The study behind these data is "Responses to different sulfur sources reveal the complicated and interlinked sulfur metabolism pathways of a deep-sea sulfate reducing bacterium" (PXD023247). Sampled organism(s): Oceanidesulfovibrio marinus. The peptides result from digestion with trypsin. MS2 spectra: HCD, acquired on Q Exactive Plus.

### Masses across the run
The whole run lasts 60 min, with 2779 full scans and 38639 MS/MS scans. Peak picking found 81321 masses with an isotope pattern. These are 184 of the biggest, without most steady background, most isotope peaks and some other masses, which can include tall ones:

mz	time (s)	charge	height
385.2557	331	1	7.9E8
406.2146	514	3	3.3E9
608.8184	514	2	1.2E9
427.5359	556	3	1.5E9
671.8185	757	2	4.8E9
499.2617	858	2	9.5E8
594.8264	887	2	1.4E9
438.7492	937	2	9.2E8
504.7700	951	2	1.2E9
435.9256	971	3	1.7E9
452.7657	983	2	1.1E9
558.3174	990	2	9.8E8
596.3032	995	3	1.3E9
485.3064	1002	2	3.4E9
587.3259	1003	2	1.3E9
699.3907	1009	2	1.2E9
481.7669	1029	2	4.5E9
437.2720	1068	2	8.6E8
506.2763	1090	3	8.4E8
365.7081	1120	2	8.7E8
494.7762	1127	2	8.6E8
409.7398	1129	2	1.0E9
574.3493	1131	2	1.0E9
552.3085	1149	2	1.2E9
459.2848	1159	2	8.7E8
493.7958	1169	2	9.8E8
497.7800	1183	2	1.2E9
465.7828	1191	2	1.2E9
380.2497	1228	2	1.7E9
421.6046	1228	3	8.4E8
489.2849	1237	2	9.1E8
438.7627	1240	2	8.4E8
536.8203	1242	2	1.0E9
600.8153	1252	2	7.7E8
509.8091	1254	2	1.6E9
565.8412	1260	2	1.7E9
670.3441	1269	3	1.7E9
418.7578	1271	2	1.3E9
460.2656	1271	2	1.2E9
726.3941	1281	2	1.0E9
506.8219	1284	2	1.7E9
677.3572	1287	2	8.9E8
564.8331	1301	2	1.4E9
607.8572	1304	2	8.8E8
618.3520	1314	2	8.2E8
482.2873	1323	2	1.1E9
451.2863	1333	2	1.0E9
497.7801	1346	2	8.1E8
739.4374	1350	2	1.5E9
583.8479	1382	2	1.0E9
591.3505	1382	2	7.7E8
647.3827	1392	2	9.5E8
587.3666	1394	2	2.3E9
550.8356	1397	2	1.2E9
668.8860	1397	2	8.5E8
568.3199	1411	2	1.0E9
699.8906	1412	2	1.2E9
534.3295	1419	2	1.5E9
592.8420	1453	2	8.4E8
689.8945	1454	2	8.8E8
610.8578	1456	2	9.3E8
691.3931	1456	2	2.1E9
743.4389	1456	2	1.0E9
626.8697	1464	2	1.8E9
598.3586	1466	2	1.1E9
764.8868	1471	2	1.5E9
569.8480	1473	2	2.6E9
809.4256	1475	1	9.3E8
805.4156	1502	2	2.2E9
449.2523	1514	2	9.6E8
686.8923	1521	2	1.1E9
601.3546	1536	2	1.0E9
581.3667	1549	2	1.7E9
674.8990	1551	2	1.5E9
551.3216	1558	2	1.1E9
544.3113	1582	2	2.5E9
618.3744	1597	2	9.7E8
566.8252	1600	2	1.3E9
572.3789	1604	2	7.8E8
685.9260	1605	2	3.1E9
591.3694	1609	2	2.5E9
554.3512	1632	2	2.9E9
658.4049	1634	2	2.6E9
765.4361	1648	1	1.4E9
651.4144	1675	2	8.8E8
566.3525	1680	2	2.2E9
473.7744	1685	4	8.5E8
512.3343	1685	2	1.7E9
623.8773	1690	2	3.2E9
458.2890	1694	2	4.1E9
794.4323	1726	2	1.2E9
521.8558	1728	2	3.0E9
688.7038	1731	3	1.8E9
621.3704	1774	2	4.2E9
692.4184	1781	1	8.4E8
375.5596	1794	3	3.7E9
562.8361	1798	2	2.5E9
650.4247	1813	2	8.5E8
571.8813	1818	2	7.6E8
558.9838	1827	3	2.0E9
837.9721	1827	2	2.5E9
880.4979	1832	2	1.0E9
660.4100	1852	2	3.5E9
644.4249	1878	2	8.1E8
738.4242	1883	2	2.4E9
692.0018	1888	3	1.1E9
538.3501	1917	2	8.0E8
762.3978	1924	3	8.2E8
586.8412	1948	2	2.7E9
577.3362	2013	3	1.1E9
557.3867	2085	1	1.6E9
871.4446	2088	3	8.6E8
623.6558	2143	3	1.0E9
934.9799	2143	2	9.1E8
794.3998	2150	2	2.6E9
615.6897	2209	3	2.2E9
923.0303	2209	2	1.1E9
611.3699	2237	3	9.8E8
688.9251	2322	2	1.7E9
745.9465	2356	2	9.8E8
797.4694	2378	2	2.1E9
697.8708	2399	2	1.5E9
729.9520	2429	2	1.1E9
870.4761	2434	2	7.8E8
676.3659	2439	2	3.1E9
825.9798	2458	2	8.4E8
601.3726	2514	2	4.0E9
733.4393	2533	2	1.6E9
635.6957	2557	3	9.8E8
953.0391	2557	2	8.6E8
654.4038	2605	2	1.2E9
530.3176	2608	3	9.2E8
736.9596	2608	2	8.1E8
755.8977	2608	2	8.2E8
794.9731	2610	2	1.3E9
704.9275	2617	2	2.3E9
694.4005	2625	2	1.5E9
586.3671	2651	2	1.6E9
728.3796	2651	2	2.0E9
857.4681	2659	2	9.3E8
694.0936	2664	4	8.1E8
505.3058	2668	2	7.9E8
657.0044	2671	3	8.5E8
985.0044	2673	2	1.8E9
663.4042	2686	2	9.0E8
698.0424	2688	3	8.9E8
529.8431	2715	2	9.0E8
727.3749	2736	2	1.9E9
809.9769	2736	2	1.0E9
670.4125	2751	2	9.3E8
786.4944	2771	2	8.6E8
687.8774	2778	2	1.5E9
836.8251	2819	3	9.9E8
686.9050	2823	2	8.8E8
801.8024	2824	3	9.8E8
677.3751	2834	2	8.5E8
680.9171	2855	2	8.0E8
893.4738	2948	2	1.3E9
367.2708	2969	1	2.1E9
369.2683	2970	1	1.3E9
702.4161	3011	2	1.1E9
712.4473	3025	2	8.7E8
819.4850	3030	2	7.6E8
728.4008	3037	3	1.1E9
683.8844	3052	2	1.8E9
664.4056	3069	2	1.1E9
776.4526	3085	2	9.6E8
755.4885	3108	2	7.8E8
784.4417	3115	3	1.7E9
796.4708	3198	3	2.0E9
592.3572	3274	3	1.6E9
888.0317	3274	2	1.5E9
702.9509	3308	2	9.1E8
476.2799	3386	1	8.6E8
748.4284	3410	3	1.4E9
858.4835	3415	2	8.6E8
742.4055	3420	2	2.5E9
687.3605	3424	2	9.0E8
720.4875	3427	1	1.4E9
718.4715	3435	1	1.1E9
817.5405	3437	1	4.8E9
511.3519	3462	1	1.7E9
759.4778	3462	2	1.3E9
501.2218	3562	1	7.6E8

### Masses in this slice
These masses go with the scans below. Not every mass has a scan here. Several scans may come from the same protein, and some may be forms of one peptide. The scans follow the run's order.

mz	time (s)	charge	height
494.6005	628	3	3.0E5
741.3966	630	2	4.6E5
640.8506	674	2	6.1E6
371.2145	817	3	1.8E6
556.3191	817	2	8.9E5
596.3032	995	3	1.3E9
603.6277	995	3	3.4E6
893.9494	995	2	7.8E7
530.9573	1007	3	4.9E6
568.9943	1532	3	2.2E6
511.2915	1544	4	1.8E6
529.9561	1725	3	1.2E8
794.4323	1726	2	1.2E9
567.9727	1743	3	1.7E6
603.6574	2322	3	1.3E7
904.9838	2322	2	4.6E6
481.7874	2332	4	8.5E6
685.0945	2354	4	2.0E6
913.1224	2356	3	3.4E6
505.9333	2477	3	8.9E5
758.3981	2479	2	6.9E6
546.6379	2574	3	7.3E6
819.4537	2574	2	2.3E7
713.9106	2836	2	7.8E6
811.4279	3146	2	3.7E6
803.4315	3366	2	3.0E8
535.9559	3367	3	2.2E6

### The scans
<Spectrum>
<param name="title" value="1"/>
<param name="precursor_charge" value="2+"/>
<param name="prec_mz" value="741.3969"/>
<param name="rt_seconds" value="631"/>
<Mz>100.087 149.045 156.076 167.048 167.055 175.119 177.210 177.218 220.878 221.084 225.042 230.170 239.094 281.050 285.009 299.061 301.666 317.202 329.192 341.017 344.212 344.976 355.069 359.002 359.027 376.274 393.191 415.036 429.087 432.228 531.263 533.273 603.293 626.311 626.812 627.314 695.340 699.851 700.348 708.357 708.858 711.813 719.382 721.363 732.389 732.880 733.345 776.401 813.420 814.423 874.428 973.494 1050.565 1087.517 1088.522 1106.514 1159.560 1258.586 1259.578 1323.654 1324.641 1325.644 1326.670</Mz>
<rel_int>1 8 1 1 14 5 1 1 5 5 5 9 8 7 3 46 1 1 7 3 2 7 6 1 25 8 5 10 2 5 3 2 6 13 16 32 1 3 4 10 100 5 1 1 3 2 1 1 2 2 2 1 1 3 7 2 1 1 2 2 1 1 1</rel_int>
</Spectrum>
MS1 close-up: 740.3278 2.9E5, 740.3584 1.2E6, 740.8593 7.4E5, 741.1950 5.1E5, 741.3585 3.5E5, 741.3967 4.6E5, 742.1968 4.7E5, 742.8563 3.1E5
Proposed peptide: [TMT6plex]-SDTATATNDK[TMT6plex]
ID confidence: 0.90
Fragment ions: cleaved tag at 230.170, b_1 at 317.202, y_1 at 376.274, b_2 at 432.228, b_3 at 533.273, precursor-H2O^2 at 732.389, precursor-NH3^2 at 732.880, b_6 at 776.401, y_8 at 1050.565, b_9 at 1106.514

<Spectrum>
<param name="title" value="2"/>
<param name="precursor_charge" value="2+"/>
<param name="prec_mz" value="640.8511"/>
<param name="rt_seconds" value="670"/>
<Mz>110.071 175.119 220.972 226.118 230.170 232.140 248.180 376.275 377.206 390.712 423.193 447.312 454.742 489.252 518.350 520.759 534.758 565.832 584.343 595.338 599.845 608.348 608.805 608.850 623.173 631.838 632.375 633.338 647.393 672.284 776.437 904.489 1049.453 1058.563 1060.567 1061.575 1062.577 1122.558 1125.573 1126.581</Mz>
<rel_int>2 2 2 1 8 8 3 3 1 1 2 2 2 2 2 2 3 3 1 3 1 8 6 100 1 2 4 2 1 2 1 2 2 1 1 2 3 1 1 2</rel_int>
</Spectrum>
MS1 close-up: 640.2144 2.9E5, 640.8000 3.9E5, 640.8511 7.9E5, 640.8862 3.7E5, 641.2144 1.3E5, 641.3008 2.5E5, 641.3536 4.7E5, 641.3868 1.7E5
Proposed peptide: [TMT6plex]-M[Oxidation]GAEEAAK[TMT6plex]
ID confidence: 0.90
Fragment ions: cleaved tag at 230.170, y_1 at 376.275, b_1 at 377.206, y_2 at 447.312, y_3 at 518.350, precursor-CH4SO^2 at 608.850, precursor-H2O^2 at 631.838, y_4 at 647.393, y_5 at 776.437, y_7 at 904.489

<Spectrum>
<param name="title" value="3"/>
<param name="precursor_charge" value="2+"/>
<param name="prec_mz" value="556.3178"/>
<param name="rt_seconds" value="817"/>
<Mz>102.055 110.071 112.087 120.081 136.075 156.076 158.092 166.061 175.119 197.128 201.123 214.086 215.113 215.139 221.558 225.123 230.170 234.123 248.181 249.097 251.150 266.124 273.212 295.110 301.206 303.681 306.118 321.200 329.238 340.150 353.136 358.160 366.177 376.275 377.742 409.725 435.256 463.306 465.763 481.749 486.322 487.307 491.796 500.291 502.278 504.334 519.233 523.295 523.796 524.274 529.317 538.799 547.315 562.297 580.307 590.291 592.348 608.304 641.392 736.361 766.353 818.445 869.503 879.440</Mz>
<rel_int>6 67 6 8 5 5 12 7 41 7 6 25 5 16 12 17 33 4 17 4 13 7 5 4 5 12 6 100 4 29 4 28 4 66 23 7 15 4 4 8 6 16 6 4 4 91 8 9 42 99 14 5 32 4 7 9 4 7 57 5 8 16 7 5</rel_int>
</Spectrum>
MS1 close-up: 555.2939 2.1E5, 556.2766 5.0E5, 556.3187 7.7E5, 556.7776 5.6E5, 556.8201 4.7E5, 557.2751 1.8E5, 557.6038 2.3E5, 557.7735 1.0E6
Proposed peptide: ELDIHQK[TMT6plex]
ID confidence: 0.99
Fragment ions: a_1 at 102.055, H immonium at 110.071, a_2 at 215.139, b_2-H2O at 225.123, cleaved tag at 230.170, internal IH at 251.150, internal HQ at 266.124, b_3-H2O at 340.150, b_3 at 358.160, internal DIH at 366.177, y_1 at 376.275, y_4^2 at 377.742, y_5^2 at 435.256, y_2-H2O at 486.322, y_2-NH3 at 487.307, y_6^2 at 491.796, y_2 at 504.334, precursor-H2O^2 at 547.315, a_5 at 580.307, b_5-H2O at 590.291, b_5 at 608.304, y_3 at 641.392, b_6 at 736.361, y_5 at 869.503

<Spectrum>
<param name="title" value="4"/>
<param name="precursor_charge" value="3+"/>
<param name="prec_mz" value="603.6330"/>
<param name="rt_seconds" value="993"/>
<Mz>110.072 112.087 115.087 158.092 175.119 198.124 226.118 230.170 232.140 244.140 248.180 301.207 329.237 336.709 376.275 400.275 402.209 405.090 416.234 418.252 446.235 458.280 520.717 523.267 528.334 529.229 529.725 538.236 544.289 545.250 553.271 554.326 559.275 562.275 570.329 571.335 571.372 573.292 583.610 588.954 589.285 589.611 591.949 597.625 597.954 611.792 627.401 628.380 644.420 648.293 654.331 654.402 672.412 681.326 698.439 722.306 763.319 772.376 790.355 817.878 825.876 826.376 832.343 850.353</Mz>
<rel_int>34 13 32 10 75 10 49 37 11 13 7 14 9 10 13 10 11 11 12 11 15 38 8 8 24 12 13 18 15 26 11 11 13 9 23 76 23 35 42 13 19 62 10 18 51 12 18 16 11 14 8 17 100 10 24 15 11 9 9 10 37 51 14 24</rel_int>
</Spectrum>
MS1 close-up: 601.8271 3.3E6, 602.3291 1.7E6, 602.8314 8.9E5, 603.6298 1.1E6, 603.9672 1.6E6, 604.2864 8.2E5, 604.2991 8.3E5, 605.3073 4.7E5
Proposed peptide: [TMT6plex]-AVQVAHTEC[Carbamidomethyl]NLC[Carbamidomethyl]R with a sodium ion in place of a proton (+21.982 Da); the site is not settled
ID confidence: 0.90
Fragment ions: H immonium at 110.072, R-NH3 immonium at 112.087, y_1-NH3 at 158.092, y_1 at 175.119, cleaved tag at 230.170, b_1 at 301.207, b_2 at 400.275, b_6^2 at 418.252, b_3 at 528.334, b_8^2 at 544.289, y_4-NH3 at 545.250, y_4 at 562.275, precursor-H2O^3 at 597.625, precursor-NH3^3 at 597.954, b_4 at 627.401, b_10^2 at 681.326, b_5 at 698.439, y_5 at 722.306, b_12^2 at 817.878

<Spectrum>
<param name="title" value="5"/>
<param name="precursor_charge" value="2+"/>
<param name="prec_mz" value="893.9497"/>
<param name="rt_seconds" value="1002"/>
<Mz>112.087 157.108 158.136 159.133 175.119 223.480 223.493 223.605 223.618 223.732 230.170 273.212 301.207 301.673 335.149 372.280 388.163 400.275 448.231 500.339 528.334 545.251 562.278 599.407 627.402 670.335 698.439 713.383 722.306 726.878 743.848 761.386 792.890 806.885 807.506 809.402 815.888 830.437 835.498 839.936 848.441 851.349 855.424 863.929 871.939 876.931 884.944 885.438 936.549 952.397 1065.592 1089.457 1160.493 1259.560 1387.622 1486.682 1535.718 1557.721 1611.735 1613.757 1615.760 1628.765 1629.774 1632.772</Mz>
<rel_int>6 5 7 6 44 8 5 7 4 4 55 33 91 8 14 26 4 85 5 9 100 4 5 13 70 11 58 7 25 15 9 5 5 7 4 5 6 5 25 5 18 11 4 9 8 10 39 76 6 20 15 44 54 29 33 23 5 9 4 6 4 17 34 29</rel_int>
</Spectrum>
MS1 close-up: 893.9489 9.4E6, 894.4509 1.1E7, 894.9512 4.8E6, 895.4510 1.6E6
Against scan 4, this peptide measures about 21.99 Da lighter. The peaks in common include that scan's b_1, b_2, b_3, b_4, b_5, y_1, y_4 and y_5. Moved by the same mass, divided by the ion's charge: that scan's b_10^2 to 670.335, b_12^2 to 806.885.
Proposed peptide: [TMT6plex]-AVQVAHTEC[Carbamidomethyl]NLC[Carbamidomethyl]R
ID confidence: 0.99
Fragment ions: R-NH3 immonium at 112.087, y_1-H2O at 157.108, y_1 at 175.119, cleaved tag at 230.170, a_1 at 273.212, b_1 at 301.207, y_2 at 335.149, a_2 at 372.280, internal C[Carbamidomethyl]NL at 388.163, b_2 at 400.275, y_3 at 448.231, a_3 at 500.339, b_3 at 528.334, y_4-NH3 at 545.251, y_4 at 562.278, a_4 at 599.407, b_4 at 627.402, b_10^2 at 670.335, b_5 at 698.439, y_5 at 722.306, b_11^2 at 726.878, y_12^2 at 743.848, b_12^2 at 806.885, a_6 at 807.506, b_6 at 835.498, y_6 at 851.349, precursor-H2O^2 at 884.944, precursor-NH3^2 at 885.438, b_7 at 936.549, y_7 at 952.397, b_8 at 1065.592, y_8 at 1089.457, y_9 at 1160.493, y_10 at 1259.560, y_11 at 1387.622, y_12 at 1486.682

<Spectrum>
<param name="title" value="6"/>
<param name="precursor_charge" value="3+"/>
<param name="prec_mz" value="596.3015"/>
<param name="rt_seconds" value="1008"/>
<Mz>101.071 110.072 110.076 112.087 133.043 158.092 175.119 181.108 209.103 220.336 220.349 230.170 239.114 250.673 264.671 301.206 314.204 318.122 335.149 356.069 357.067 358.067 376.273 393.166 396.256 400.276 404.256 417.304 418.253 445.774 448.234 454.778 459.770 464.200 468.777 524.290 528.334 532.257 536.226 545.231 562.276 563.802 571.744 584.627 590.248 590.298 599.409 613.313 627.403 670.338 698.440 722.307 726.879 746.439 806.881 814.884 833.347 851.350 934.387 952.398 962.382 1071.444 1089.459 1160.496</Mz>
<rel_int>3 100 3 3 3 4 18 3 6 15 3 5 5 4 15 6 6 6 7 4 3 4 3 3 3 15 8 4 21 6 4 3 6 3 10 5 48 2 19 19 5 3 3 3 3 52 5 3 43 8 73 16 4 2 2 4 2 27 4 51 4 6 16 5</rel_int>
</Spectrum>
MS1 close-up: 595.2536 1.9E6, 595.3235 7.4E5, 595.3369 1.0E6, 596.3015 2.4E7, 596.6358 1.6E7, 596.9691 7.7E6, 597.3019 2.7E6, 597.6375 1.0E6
Same neutral mass as scan 5, at another charge and at about the same time. Shared peaks include that scan's y_2, y_3, y_4, y_5, y_6, y_7, y_8 and y_9.
Proposed peptide: [TMT6plex]-AVQVAHTEC[Carbamidomethyl]NLC[Carbamidomethyl]R
ID confidence: 0.99
Fragment ions: Q immonium at 101.071, H immonium at 110.072, R-NH3 immonium at 112.087, C(cam) immonium at 133.043, y_1-NH3 at 158.092, y_1 at 175.119, internal AH-CO at 181.108, internal AH at 209.103, cleaved tag at 230.170, internal HT at 239.114, b_1 at 301.206, y_2-NH3 at 318.122, y_2 at 335.149, b_2 at 400.276, b_6^2 at 418.253, y_3 at 448.234, b_7-H2O^2 at 459.770, b_7^2 at 468.777, b_8-H2O^2 at 524.290, b_3 at 528.334, y_8-H2O^2 at 536.226, y_8^2 at 545.231, y_4 at 562.276, y_9-H2O^2 at 571.744, precursor-H2O^3 at 590.298, a_4 at 599.409, b_9^2 at 613.313, b_4 at 627.403, b_10^2 at 670.338, b_5 at 698.440, y_5 at 722.307, b_11^2 at 726.879, y_6-H2O at 833.347, y_6 at 851.350, y_7-H2O at 934.387, y_7 at 952.398, y_8-H2O at 1071.444, y_8 at 1089.459, y_9 at 1160.496

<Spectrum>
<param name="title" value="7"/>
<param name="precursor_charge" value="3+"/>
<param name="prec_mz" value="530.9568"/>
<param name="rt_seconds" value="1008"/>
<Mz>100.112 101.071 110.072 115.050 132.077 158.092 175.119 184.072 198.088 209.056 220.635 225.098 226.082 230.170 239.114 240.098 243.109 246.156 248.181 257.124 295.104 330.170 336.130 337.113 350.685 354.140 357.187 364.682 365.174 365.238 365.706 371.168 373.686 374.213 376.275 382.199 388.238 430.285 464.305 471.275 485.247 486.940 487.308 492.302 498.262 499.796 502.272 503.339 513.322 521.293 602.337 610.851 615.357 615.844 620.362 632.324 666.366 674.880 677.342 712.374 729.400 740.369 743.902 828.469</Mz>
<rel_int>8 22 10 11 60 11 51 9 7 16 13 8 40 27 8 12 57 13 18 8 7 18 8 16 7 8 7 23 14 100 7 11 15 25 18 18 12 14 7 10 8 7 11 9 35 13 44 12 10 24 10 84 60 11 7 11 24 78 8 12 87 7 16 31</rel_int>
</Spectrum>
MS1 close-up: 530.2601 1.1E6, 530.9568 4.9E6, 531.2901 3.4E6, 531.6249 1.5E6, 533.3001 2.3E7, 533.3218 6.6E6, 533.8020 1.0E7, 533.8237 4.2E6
Proposed peptide: [TMT6plex]-NQQYVNLQQAR
ID confidence: 0.99
Fragment ions: Q immonium at 101.071, y_1-NH3 at 158.092, y_1 at 175.119, cleaved tag at 230.170, y_2 at 246.156, y_3-NH3 at 357.187, y_3 at 374.213, y_4-NH3 at 485.247, y_4 at 502.272, y_5 at 615.357, y_6-NH3 at 712.374, y_6 at 729.400, y_7 at 828.469

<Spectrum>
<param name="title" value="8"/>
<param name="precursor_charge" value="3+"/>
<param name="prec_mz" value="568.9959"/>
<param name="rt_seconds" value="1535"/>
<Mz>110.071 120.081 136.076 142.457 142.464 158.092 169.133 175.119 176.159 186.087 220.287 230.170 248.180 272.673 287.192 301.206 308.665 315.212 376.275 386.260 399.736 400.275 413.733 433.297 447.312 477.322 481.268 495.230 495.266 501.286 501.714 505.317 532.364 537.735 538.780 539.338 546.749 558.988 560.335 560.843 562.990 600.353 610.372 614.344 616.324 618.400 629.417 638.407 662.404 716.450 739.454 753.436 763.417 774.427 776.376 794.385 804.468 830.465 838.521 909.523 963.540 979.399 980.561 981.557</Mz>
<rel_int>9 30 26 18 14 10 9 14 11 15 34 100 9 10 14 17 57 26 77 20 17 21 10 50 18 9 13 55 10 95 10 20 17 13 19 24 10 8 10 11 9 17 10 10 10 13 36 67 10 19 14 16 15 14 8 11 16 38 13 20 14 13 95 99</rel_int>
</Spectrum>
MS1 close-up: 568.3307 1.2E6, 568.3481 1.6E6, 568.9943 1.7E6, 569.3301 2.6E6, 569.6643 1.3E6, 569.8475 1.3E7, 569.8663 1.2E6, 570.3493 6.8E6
Proposed peptide: [TMT6plex]-DRDPIYSPVGK[TMT6plex]
ID confidence: 0.99
Fragment ions: Y immonium at 136.076, cleaved tag at 230.170, b_3^2 at 308.665, y_4^2 at 315.212, y_1 at 376.275, b_5^2 at 413.733, y_2 at 433.297, b_6^2 at 495.266, y_3 at 532.364, b_7^2 at 538.780, precursor-H2O^3 at 562.990, b_3 at 616.324, y_4 at 629.417, y_5 at 716.450

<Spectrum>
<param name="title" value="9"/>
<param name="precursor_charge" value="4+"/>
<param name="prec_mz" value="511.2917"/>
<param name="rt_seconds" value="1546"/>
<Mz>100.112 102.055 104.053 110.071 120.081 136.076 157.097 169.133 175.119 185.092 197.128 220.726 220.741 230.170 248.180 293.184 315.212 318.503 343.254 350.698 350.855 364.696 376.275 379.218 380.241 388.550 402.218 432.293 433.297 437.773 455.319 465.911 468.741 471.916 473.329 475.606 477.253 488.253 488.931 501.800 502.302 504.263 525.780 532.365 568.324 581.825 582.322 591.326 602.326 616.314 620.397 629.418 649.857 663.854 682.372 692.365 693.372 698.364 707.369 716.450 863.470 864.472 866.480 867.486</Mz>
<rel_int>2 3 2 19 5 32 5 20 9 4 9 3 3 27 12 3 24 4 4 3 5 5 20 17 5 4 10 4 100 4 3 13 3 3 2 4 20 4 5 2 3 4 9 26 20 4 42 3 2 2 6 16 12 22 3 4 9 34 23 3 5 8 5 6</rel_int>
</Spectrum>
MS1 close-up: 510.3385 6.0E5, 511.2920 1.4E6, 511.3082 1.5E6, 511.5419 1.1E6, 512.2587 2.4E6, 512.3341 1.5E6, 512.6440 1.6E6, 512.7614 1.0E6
Compared with scan 8, this peptide measures about 337.17 Da heavier. Recurring here: scan 8's y_1, y_2, y_3, y_4, y_4^2 and y_5. Moved by the same mass, divided by the ion's charge: that scan's b_3^2 to 477.253 (b_6^2 here), b_5^2 to 582.322 (b_8^2 here), b_6^2 to 663.854 (b_9^2 here), b_7^2 to 707.369 (b_10^2 here).
Proposed peptide: [TMT6plex]-LSHDRDPIYSPVGK[TMT6plex]
ID confidence: 0.99
Fragment ions: H immonium at 110.071, Y immonium at 136.076, internal VG at 157.097, internal PV-CO at 169.133, internal SP at 185.092, internal PV at 197.128, cleaved tag at 230.170, y_4^2 at 315.212, b_6^3 at 318.503, b_1 at 343.254, b_7^3 at 350.855, y_1 at 376.275, b_8^3 at 388.550, y_2 at 433.297, b_6-NH3^2 at 468.741, b_10^3 at 471.916, b_6^2 at 477.253, b_11^3 at 504.263, b_7^2 at 525.780, y_3 at 532.365, b_8^2 at 582.322, y_4 at 629.418, b_9^2 at 663.854, b_4 at 682.372, b_10-H2O^2 at 698.364, b_10^2 at 707.369, y_5 at 716.450

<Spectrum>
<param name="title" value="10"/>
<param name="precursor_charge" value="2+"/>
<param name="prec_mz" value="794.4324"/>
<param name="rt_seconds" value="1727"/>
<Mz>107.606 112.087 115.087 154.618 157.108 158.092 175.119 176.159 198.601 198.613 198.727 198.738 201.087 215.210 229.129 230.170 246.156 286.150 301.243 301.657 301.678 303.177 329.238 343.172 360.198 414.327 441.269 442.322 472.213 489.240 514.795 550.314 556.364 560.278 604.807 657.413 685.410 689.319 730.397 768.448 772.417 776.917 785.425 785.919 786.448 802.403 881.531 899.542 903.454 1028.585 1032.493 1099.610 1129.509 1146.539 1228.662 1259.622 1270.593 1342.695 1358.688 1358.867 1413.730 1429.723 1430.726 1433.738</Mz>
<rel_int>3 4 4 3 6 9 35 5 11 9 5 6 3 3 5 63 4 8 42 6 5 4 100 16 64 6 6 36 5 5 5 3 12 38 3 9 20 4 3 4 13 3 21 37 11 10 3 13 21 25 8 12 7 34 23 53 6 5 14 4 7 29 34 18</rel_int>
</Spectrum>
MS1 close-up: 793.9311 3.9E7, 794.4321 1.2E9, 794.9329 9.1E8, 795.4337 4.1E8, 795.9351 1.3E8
Proposed peptide: [TMT6plex]-VINETLEAEGGAR
ID confidence: 0.99
Fragment ions: R-NH3 immonium at 112.087, y_1-H2O at 157.108, y_1-NH3 at 158.092, y_1 at 175.119, internal EA at 201.087, y_2-NH3 at 229.129, cleaved tag at 230.170, y_2 at 246.156, y_3-NH3 at 286.150, a_1 at 301.243, y_3 at 303.177, b_1 at 329.238, y_4-NH3 at 343.172, y_4 at 360.198, a_2 at 414.327, b_2 at 442.322, y_5-NH3 at 472.213, y_5 at 489.240, b_3 at 556.364, y_6 at 560.278, a_4 at 657.413, b_4 at 685.410, y_7 at 689.319, b_5-H2O at 768.448, precursor-H2O^2 at 785.425, precursor-NH3^2 at 785.919, b_5 at 786.448, y_8 at 802.403, b_6-H2O at 881.531, b_6 at 899.542, y_9 at 903.454, b_7 at 1028.585, y_10 at 1032.493, b_8 at 1099.610, y_11-NH3 at 1129.509, y_11 at 1146.539, b_9 at 1228.662, y_12 at 1259.622, b_11 at 1342.695, b_12 at 1413.730

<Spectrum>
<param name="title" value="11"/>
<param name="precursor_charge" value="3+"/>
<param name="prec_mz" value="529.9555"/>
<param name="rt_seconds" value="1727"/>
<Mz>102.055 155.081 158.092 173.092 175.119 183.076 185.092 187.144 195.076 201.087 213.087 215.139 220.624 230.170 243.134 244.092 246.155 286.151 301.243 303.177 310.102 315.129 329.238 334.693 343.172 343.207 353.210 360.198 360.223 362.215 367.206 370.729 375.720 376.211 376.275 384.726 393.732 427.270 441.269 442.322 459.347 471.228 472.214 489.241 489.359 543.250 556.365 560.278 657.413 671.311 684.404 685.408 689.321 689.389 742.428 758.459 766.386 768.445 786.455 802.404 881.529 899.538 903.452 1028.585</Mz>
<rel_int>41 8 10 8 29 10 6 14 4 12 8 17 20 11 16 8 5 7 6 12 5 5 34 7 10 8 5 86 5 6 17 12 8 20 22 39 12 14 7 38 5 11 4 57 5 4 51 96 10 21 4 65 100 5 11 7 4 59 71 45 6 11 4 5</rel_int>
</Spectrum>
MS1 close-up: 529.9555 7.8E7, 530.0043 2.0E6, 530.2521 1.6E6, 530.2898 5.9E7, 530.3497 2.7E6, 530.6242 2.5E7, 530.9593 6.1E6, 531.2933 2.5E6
The same neutral mass as scan 10, in a different charge state and at about the same time. The peaks in common include scan 10's y_2, y_3, y_4, y_5, y_6, y_7, y_8 and y_9.
Proposed peptide: [TMT6plex]-VINETLEAEGGAR
ID confidence: 0.99
Fragment ions: E immonium at 102.055, y_1-NH3 at 158.092, internal EA-CO at 173.092, y_1 at 175.119, internal EA-H2O at 183.076, internal TL-CO at 187.144, internal EA at 201.087, internal TL at 215.139, cleaved tag at 230.170, internal LE at 243.134, internal NE at 244.092, y_2 at 246.155, y_3-NH3 at 286.151, a_1 at 301.243, y_3 at 303.177, internal AEGG at 315.129, b_1 at 329.238, y_4-NH3 at 343.172, y_4 at 360.198, b_2 at 442.322, y_5-H2O at 471.228, y_5-NH3 at 472.214, y_5 at 489.241, y_6-NH3 at 543.250, b_3 at 556.365, y_6 at 560.278, a_4 at 657.413, y_7-H2O at 671.311, b_4 at 685.408, y_7 at 689.321, a_5 at 758.459, b_5-H2O at 768.445, b_5 at 786.455, y_8 at 802.404, b_6-H2O at 881.529, b_6 at 899.538, y_9 at 903.452, b_7 at 1028.585

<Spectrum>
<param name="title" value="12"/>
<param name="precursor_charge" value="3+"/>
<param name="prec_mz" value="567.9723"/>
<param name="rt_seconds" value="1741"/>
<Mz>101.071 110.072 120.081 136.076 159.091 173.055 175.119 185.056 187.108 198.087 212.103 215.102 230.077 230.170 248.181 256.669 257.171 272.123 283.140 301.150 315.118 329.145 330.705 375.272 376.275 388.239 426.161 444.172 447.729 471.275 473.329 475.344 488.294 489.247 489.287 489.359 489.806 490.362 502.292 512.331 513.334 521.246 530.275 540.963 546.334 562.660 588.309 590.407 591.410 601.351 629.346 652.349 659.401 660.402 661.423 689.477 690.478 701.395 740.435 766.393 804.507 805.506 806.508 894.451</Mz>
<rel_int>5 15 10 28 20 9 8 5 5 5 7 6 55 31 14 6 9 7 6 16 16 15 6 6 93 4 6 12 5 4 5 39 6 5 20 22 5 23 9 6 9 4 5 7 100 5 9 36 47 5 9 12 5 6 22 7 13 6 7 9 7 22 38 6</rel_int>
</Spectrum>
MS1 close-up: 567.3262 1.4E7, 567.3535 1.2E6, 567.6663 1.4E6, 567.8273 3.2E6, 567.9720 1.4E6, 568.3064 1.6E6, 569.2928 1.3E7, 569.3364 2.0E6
Proposed peptide: [TMT6plex]-SATYNQM[Oxidation]WVK[TMT6plex]
ID confidence: 0.99
Fragment ions: Q immonium at 101.071, Y immonium at 136.076, W immonium at 159.091, cleaved tag at 230.170, y_1 at 376.275, b_2 at 388.239, b_3-H2O at 471.275, y_2 at 475.344, b_3 at 489.287, b_4 at 652.349, y_3 at 661.423, b_5 at 766.393, b_6 at 894.451

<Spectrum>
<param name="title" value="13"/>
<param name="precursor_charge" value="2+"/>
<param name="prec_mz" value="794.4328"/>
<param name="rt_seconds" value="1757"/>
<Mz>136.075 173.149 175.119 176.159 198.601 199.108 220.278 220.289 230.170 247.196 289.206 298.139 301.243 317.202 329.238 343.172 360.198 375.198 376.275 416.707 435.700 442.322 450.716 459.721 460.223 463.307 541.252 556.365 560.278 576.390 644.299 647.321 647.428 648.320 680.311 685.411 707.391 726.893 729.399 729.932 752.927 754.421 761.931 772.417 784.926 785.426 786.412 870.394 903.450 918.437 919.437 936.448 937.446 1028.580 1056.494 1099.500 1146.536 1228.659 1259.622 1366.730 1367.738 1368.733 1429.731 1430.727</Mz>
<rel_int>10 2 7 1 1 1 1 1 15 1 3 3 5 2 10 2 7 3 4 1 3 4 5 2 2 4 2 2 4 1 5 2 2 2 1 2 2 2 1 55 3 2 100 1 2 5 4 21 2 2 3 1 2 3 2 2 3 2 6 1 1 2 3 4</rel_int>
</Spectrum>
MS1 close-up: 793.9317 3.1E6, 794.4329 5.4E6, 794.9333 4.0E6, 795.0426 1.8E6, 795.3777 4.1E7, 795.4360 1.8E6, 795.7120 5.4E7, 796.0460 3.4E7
Same precursor as scan 10. The peaks in common include that scan's b_7, b_9, y_1, y_4, y_6, y_9, y_11 and y_12.
Proposed peptide: [TMT6plex]-VINETLEAEGGAR
ID confidence: 0.99
Fragment ions: y_1 at 175.119, cleaved tag at 230.170, a_1 at 301.243, b_1 at 329.238, y_4-NH3 at 343.172, y_4 at 360.198, b_2 at 442.322, b_3 at 556.365, y_6 at 560.278, b_4 at 685.411, precursor-H2O^2 at 785.426, y_9 at 903.450, b_7 at 1028.580, y_11 at 1146.536, b_9 at 1228.659, y_12 at 1259.622
Likely also present: [TMT6plex]-M[Oxidation]DGVTTSYVESVPEGPDAER (3+, m/z 795.38): y_3 at 375.198, y_6 at 644.299, b_4 at 648.320, y_8 at 870.394, b_7 at 937.446, y_10 at 1056.494

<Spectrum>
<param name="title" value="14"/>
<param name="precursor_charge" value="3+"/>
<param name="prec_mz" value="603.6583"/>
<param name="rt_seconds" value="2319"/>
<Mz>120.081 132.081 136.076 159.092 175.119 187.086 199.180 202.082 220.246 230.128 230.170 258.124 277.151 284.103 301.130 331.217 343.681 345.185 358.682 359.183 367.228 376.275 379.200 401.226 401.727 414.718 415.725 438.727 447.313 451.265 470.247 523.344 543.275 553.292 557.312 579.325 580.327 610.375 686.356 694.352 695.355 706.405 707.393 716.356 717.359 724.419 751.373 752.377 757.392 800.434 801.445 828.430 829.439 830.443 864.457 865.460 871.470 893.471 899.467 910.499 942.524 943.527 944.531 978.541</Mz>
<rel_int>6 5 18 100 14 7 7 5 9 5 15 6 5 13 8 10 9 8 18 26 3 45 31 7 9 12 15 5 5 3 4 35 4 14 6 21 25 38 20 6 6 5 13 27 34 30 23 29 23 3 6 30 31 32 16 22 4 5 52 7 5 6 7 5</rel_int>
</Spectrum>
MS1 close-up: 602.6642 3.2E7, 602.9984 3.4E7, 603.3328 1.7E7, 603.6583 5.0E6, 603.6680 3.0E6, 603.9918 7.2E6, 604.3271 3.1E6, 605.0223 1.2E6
Proposed peptide: [TMT6plex]-TPEEAAAWNSFK[TMT6plex]
ID confidence: 0.99
Fragment ions: F immonium at 120.081, W immonium at 159.092, internal NS at 202.082, internal AW-CO at 230.128, cleaved tag at 230.170, internal AW at 258.124, internal WN at 301.130, b_1 at 331.217, y_1 at 376.275, y_2 at 523.344, b_3 at 557.312, y_3 at 610.375, b_4 at 686.356, y_4-H2O at 706.405, y_4-NH3 at 707.393, y_4 at 724.419, b_5 at 757.392, a_6 at 800.434, b_6 at 828.430, a_7 at 871.470, y_5-NH3 at 893.471, b_7 at 899.467, y_5 at 910.499
Likely also present: [TMT6plex]-HGEYLILGDGAYLR (3+, m/z 602.66): y_1 at 175.119, y_3 at 451.265, b_3 at 553.292, y_5 at 579.325, y_6 at 694.352, b_4 at 716.356, y_7 at 751.373, b_5 at 829.439, y_8 at 864.457, b_6 at 942.524

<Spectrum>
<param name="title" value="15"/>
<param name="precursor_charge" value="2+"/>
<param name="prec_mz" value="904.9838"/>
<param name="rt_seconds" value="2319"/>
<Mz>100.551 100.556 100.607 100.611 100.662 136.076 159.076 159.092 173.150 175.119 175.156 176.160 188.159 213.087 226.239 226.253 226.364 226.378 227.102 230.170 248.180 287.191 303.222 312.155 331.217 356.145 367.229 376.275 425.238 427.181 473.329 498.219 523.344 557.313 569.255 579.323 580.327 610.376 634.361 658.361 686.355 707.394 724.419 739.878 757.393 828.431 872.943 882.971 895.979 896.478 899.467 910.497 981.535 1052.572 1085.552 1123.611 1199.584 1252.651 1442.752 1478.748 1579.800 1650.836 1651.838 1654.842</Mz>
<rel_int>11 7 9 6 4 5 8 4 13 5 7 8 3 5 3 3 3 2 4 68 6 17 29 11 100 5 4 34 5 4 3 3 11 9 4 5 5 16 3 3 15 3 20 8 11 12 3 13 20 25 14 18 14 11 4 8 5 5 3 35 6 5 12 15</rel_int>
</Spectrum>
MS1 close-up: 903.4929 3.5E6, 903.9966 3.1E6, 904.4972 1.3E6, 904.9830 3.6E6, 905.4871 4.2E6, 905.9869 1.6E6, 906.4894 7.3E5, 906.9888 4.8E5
The same neutral mass as scan 14, in a different charge state and at about the same time. Recurring here: that scan's b_5, b_6, b_7, y_1, y_2, y_3, y_4 and y_5.
Proposed peptide: [TMT6plex]-TPEEAAAWNSFK[TMT6plex]
ID confidence: 0.99
Fragment ions: W immonium at 159.092, internal PE at 227.102, cleaved tag at 230.170, a_1 at 303.222, b_1 at 331.217, internal PEE at 356.145, y_1 at 376.275, internal PEEA at 427.181, internal PEEAA at 498.219, y_2 at 523.344, b_3 at 557.313, internal PEEAAA at 569.255, y_3 at 610.376, a_4 at 658.361, b_4 at 686.355, y_4-NH3 at 707.394, y_4 at 724.419, y_11^2 at 739.878, b_5 at 757.393, b_6 at 828.431, precursor-H2O^2 at 895.979, precursor-H2O^2 13C at 896.478, b_7 at 899.467, y_5 at 910.497, y_6 at 981.535, y_7 at 1052.572, b_8 at 1085.552, y_8 at 1123.611, b_9 at 1199.584, y_9 at 1252.651, y_11 at 1478.748

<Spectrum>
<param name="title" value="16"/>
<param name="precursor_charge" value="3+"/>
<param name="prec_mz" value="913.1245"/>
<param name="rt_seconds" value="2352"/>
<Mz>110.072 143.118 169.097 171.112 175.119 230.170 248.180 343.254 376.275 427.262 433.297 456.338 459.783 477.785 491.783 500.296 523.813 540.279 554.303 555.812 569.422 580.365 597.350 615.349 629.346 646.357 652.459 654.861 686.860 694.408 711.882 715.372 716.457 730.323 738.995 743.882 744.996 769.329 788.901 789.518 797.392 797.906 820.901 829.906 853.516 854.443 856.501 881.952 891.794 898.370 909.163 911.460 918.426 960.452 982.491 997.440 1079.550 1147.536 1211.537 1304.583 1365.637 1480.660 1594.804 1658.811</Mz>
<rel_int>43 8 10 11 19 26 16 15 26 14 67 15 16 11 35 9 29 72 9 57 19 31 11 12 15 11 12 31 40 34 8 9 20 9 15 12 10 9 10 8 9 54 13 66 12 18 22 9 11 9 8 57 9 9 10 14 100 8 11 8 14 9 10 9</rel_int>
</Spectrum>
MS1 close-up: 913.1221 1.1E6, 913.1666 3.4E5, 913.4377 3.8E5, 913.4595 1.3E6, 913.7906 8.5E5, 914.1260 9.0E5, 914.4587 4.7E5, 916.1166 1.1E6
Proposed peptide: [TMT6plex]-LILM[Oxidation]HEQFDGGGDPAGC[Carbamidomethyl]NFGK[TMT6plex]
ID confidence: 0.99
Fragment ions: H immonium at 110.072, internal PA at 169.097, cleaved tag at 230.170, b_1 at 343.254, y_1 at 376.275, b_5^2 at 427.262, y_2 at 433.297, b_2 at 456.338, b_6^2 at 491.783, y_8^2 at 540.279, b_7^2 at 555.812, b_3 at 569.422, y_3 at 580.365, b_8^2 at 629.346, b_4-CH4SO at 652.459, b_9^2 at 686.860, y_4 at 694.408, b_10^2 at 715.372, b_4 at 716.457, b_11^2 at 743.882, b_5-CH4SO at 789.518, b_13-H2O^2 at 820.901, b_13^2 at 829.906, b_5 at 853.516, y_5 at 854.443, precursor-CH4SO^3 at 891.794, y_6 at 911.460, y_7 at 982.491, y_8 at 1079.550, y_12 at 1365.637, y_13 at 1480.660, b_13-CH4SO at 1594.804, b_13 at 1658.811

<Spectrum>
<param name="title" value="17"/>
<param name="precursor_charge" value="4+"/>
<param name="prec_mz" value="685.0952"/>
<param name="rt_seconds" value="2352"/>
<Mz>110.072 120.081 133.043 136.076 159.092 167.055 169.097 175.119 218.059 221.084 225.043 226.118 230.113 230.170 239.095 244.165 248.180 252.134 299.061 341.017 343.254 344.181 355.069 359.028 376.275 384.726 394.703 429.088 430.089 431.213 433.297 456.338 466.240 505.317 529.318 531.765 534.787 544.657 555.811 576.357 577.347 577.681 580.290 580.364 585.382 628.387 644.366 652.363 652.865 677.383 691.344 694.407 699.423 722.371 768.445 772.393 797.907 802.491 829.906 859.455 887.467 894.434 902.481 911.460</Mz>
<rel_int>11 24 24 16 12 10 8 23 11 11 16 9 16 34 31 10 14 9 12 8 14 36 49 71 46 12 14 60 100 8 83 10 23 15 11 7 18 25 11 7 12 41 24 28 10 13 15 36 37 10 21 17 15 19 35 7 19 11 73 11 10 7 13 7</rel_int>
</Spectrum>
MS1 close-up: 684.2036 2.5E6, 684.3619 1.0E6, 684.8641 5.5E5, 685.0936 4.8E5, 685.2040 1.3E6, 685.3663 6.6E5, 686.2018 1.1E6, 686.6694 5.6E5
Same neutral mass as scan 16, at another charge and at about the same time. Recurring here: scan 16's b_2, b_7^2, b_13^2, y_1, y_2, y_3, y_4 and y_6.
Proposed peptide: [TMT6plex]-LILM[Oxidation]HEQFDGGGDPAGC[Carbamidomethyl]NFGK[TMT6plex]
ID confidence: 0.99
Fragment ions: H immonium at 110.072, F immonium at 120.081, C(cam) immonium at 133.043, internal PAG at 226.118, cleaved tag at 230.170, b_1 at 343.254, y_1 at 376.275, y_2 at 433.297, b_2 at 456.338, y_8-NH3^2 at 531.765, b_7^2 at 555.811, y_3 at 580.364, y_4-NH3 at 677.383, y_4 at 694.407, b_12^2 at 772.393, b_13^2 at 829.906, y_6-NH3 at 894.434, y_6 at 911.460

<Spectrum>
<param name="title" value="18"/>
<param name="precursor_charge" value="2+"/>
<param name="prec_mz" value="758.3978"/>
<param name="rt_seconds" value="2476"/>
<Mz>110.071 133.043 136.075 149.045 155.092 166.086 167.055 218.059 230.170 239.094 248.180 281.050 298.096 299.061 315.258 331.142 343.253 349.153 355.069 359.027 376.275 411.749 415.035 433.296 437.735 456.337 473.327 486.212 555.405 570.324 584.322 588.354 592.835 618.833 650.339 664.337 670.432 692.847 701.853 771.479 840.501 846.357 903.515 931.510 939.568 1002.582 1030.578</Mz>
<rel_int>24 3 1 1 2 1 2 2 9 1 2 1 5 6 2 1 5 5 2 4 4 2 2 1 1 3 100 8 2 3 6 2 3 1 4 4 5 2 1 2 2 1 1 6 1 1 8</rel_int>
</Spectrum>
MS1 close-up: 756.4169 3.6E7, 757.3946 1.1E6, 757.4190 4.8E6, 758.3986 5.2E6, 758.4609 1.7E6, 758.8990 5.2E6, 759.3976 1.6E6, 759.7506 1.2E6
Proposed peptide: [TMT6plex]-ILVDTC[Carbamidomethyl]VHC[Carbamidomethyl]GL
ID confidence: 0.99
Fragment ions: H immonium at 110.071, C(cam) immonium at 133.043, cleaved tag at 230.170, a_1 at 315.258, y_3-H2O at 331.142, b_1 at 343.253, y_3 at 349.153, b_2 at 456.337, y_4 at 486.212, b_3 at 555.405, b_8^2 at 584.322, b_9^2 at 664.337, b_4 at 670.432, b_10^2 at 692.847, b_5 at 771.479, y_7 at 846.357, a_6 at 903.515, b_6 at 931.510, a_7 at 1002.582, b_7 at 1030.578

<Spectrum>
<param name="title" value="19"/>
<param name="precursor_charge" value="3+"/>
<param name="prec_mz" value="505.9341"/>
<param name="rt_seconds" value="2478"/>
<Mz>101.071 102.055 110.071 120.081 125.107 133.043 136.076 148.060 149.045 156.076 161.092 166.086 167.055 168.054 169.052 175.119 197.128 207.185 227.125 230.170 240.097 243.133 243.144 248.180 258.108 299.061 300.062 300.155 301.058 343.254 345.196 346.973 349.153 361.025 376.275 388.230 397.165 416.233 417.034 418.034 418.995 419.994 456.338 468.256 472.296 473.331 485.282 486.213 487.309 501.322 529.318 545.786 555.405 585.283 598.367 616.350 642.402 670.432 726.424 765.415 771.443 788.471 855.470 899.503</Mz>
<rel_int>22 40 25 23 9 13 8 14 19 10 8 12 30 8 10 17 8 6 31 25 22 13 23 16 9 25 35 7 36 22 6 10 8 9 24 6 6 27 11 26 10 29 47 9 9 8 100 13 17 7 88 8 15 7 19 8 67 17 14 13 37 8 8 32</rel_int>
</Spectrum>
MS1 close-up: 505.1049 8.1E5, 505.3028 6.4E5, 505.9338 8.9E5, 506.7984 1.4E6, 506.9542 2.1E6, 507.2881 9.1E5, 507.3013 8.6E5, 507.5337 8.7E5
The same neutral mass as scan 18, in a different charge state and at about the same time. Recurring here: that scan's b_1, b_2, b_3, b_4, y_3 and y_4.
Proposed peptide: [TMT6plex]-ILVDTC[Carbamidomethyl]VHC[Carbamidomethyl]GL
ID confidence: 0.90
Fragment ions: H immonium at 110.071, C(cam) immonium at 133.043, cleaved tag at 230.170, b_1 at 343.254, y_3 at 349.153, b_2 at 456.338, y_4 at 486.213, b_3 at 555.405, y_5 at 585.283, b_4 at 670.432

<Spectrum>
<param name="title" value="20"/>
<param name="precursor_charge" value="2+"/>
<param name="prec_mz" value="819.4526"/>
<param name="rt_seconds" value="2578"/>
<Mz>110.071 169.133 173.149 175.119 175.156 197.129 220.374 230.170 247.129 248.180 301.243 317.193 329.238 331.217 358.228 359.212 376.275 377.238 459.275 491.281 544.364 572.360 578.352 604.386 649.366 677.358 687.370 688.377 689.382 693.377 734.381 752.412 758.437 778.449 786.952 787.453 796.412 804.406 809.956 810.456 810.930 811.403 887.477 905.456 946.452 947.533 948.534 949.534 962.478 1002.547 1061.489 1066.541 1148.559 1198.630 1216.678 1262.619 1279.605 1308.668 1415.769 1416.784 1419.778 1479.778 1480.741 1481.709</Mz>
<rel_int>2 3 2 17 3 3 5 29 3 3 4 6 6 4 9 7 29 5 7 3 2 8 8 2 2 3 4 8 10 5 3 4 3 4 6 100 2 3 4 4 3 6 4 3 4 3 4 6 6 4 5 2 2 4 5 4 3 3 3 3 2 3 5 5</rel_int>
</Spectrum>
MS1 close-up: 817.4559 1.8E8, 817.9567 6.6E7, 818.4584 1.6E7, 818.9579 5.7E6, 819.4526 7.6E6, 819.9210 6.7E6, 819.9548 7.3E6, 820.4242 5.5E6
Proposed peptide: [TMT6plex]-QTIWEM[Oxidation]LDK[TMT6plex]
ID confidence: 0.99
Fragment ions: cleaved tag at 230.170, b_1 at 358.228, y_1 at 376.275, b_2 at 459.275, a_3 at 544.364, b_3 at 572.360, y_3 at 604.386, b_4 at 758.437, precursor-CH4SO^2 at 787.453, precursor-NH3^2 at 810.930, b_5 at 887.477, y_6-CH4SO at 1002.547, y_6 at 1066.541, b_8-CH4SO at 1198.630, y_8-CH4SO at 1216.678, b_8 at 1262.619

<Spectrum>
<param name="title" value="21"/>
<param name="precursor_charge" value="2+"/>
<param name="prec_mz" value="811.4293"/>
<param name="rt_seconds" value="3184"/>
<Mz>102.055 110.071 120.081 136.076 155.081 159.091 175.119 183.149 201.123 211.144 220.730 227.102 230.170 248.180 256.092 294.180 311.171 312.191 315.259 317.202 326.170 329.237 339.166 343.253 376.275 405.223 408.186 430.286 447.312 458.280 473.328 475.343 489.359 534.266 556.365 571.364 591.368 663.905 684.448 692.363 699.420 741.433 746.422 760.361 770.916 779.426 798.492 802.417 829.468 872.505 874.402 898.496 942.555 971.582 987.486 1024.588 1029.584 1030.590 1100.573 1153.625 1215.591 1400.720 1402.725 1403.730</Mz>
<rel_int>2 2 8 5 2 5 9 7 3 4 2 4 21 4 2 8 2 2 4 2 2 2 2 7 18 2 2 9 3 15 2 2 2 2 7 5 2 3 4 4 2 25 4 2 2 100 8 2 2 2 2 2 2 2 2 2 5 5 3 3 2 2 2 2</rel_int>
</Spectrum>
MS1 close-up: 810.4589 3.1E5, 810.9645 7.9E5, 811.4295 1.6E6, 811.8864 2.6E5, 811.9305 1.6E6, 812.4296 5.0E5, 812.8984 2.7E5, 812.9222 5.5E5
Proposed peptide: [TMT6plex]-LDILNPEEFM[Oxidation]R
ID confidence: 0.99
Fragment ions: E immonium at 102.055, F immonium at 120.081, y_1 at 175.119, cleaved tag at 230.170, a_1 at 315.259, b_1 at 343.253, y_3-CH4SO at 405.223, a_2 at 430.286, b_2 at 458.280, y_4-CH4SO at 534.266, b_3 at 571.364, b_4 at 684.448, y_6-CH4SO at 760.361, precursor-CH4SO^2 at 779.426, b_5 at 798.492, precursor-H2O^2 at 802.417, y_7-CH4SO at 874.402, y_8-CH4SO at 987.486, b_7 at 1024.588, y_9-CH4SO at 1100.573, b_8 at 1153.625, y_10-CH4SO at 1215.591

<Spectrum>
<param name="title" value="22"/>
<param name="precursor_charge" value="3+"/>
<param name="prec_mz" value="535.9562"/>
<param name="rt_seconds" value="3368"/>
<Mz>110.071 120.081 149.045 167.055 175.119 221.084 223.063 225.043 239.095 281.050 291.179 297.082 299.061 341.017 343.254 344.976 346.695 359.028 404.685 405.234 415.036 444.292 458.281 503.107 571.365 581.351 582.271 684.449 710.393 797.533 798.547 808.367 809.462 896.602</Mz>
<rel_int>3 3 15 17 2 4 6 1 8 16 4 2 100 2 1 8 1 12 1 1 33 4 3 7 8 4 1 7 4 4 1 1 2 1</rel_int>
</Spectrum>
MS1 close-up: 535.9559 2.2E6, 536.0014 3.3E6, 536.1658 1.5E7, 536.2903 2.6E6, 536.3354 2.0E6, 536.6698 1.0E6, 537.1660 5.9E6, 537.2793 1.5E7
Against scan 21, this peptide measures about 16.00 Da lighter. The peaks in common include that scan's b_1, b_2, b_3, b_4 and y_1.
Proposed peptide: [TMT6plex]-LDILNPEEFMR
ID confidence: 0.90
Fragment ions: F immonium at 120.081, y_1 at 175.119, b_1 at 343.254, y_6^2 at 404.685, b_2 at 458.281, b_3 at 571.365, y_4 at 582.271, b_4 at 684.449, y_6 at 808.367

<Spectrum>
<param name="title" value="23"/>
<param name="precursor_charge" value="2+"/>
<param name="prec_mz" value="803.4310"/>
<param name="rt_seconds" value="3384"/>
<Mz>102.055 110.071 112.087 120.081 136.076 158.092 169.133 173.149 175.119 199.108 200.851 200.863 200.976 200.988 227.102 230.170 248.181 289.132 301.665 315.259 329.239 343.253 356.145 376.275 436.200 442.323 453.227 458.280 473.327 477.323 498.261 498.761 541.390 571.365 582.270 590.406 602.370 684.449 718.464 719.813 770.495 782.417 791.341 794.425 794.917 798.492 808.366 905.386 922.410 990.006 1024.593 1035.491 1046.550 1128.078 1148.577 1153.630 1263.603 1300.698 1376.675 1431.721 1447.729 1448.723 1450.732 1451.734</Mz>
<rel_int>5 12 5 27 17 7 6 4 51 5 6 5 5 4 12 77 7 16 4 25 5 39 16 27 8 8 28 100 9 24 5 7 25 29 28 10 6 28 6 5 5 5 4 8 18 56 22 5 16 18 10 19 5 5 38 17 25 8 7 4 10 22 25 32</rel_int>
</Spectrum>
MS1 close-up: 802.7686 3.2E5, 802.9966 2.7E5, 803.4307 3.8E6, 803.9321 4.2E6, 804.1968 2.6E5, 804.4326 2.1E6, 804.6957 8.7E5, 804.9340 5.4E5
The same neutral mass as scan 22, in a different charge state and at about the same time. Recurring here: that scan's b_1, b_2, b_3, b_4, y_1, y_4 and y_6.
Proposed peptide: [TMT6plex]-LDILNPEEFMR
ID confidence: 0.99
Fragment ions: E immonium at 102.055, R-NH3 immonium at 112.087, F immonium at 120.081, y_1-NH3 at 158.092, y_1 at 175.119, internal PE-CO at 199.108, internal PE at 227.102, cleaved tag at 230.170, y_2-NH3 at 289.132, a_1 at 315.259, b_1 at 343.253, internal PEE at 356.145, y_3-NH3 at 436.200, y_3 at 453.227, b_2 at 458.280, b_3 at 571.365, y_4 at 582.270, b_4 at 684.449, a_5 at 770.495, y_6-NH3 at 791.341, precursor-H2O^2 at 794.425, precursor-NH3^2 at 794.917, b_5 at 798.492, y_6 at 808.366, y_7-NH3 at 905.386, y_7 at 922.410, b_7 at 1024.593, y_8 at 1035.491, y_9 at 1148.577, b_8 at 1153.630, y_10 at 1263.603, b_9 at 1300.698

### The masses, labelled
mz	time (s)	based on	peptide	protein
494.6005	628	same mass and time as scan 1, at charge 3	[TMT6plex]-SDTATATNDK[TMT6plex]	(Fe-S)-binding protein (A0A6P1ZGE9)
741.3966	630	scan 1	[TMT6plex]-SDTATATNDK[TMT6plex]	(Fe-S)-binding protein (A0A6P1ZGE9)
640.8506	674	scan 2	[TMT6plex]-M[Oxidation]GAEEAAK[TMT6plex]	HAMP domain-containing protein (A0ABX6NFI5)
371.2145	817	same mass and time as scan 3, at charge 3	ELDIHQK[TMT6plex]	HAMP domain-containing protein (A0ABX6NFI5)
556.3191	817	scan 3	ELDIHQK[TMT6plex]	HAMP domain-containing protein (A0ABX6NFI5)
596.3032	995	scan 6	[TMT6plex]-AVQVAHTEC[Carbamidomethyl]NLC[Carbamidomethyl]R	(Fe-S)-binding protein (A0A6P1ZGE9)
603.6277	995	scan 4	[TMT6plex]-AVQVAHTEC[Carbamidomethyl]NLC[Carbamidomethyl]R and a sodium ion in place of a proton (+21.982 Da), position not fixed by the fragments	(Fe-S)-binding protein (A0A6P1ZGE9)
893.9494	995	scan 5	[TMT6plex]-AVQVAHTEC[Carbamidomethyl]NLC[Carbamidomethyl]R	(Fe-S)-binding protein (A0A6P1ZGE9)
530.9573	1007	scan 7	[TMT6plex]-NQQYVNLQQAR	HAMP domain-containing protein (A0ABX6NFI5)
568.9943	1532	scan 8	[TMT6plex]-DRDPIYSPVGK[TMT6plex]	(Fe-S)-binding protein (A0A6P1ZGE9)
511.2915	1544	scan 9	[TMT6plex]-LSHDRDPIYSPVGK[TMT6plex]	(Fe-S)-binding protein (A0A6P1ZGE9)
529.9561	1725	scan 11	[TMT6plex]-VINETLEAEGGAR	(Fe-S)-binding protein (A0A6P1ZGE9)
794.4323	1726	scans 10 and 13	[TMT6plex]-VINETLEAEGGAR	(Fe-S)-binding protein (A0A6P1ZGE9)
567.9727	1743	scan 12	[TMT6plex]-SATYNQM[Oxidation]WVK[TMT6plex]	(Fe-S)-binding protein (A0A6P1ZGE9)
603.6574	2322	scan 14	[TMT6plex]-TPEEAAAWNSFK[TMT6plex]	HAMP domain-containing protein (A0ABX6NFI5)
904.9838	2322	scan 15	[TMT6plex]-TPEEAAAWNSFK[TMT6plex]	HAMP domain-containing protein (A0ABX6NFI5)
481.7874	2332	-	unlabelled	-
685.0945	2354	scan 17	[TMT6plex]-LILM[Oxidation]HEQFDGGGDPAGC[Carbamidomethyl]NFGK[TMT6plex]	HAMP domain-containing protein (A0ABX6NFI5)
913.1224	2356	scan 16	[TMT6plex]-LILM[Oxidation]HEQFDGGGDPAGC[Carbamidomethyl]NFGK[TMT6plex]	HAMP domain-containing protein (A0ABX6NFI5)
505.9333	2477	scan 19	[TMT6plex]-ILVDTC[Carbamidomethyl]VHC[Carbamidomethyl]GL	(Fe-S)-binding protein (A0A6P1ZGE9)
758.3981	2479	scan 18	[TMT6plex]-ILVDTC[Carbamidomethyl]VHC[Carbamidomethyl]GL	(Fe-S)-binding protein (A0A6P1ZGE9)
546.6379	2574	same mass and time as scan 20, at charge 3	[TMT6plex]-QTIWEM[Oxidation]LDK[TMT6plex]	(Fe-S)-binding protein (A0A6P1ZGE9)
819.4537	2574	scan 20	[TMT6plex]-QTIWEM[Oxidation]LDK[TMT6plex]	(Fe-S)-binding protein (A0A6P1ZGE9)
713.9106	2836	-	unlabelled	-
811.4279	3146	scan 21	[TMT6plex]-LDILNPEEFM[Oxidation]R	HAMP domain-containing protein (A0ABX6NFI5)
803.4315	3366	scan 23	[TMT6plex]-LDILNPEEFMR	HAMP domain-containing protein (A0ABX6NFI5)
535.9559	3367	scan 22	[TMT6plex]-LDILNPEEFMR	HAMP domain-containing protein (A0ABX6NFI5)

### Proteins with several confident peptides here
- Scans 1, 4, 5, 6, 8, 9, 10, 11, 12, 13, 18, 19 and 20: 8 peptides of (Fe-S)-binding protein (DQK91_09065, A0A6P1ZGE9). These scans cover residues 2-11, 40-52, 55-65, 74-87, 90-98, 110-122 and 163-172 of its 451 residues.
- Scans 2, 3, 7, 14, 15, 16, 17, 21, 22 and 23: 6 peptides of HAMP domain-containing protein (E8L03_10470, A0ABX6NFI5). These scans cover residues 81-91, 107-118, 141-151, 170-190, 229-236 and 363-369 of its 685 residues.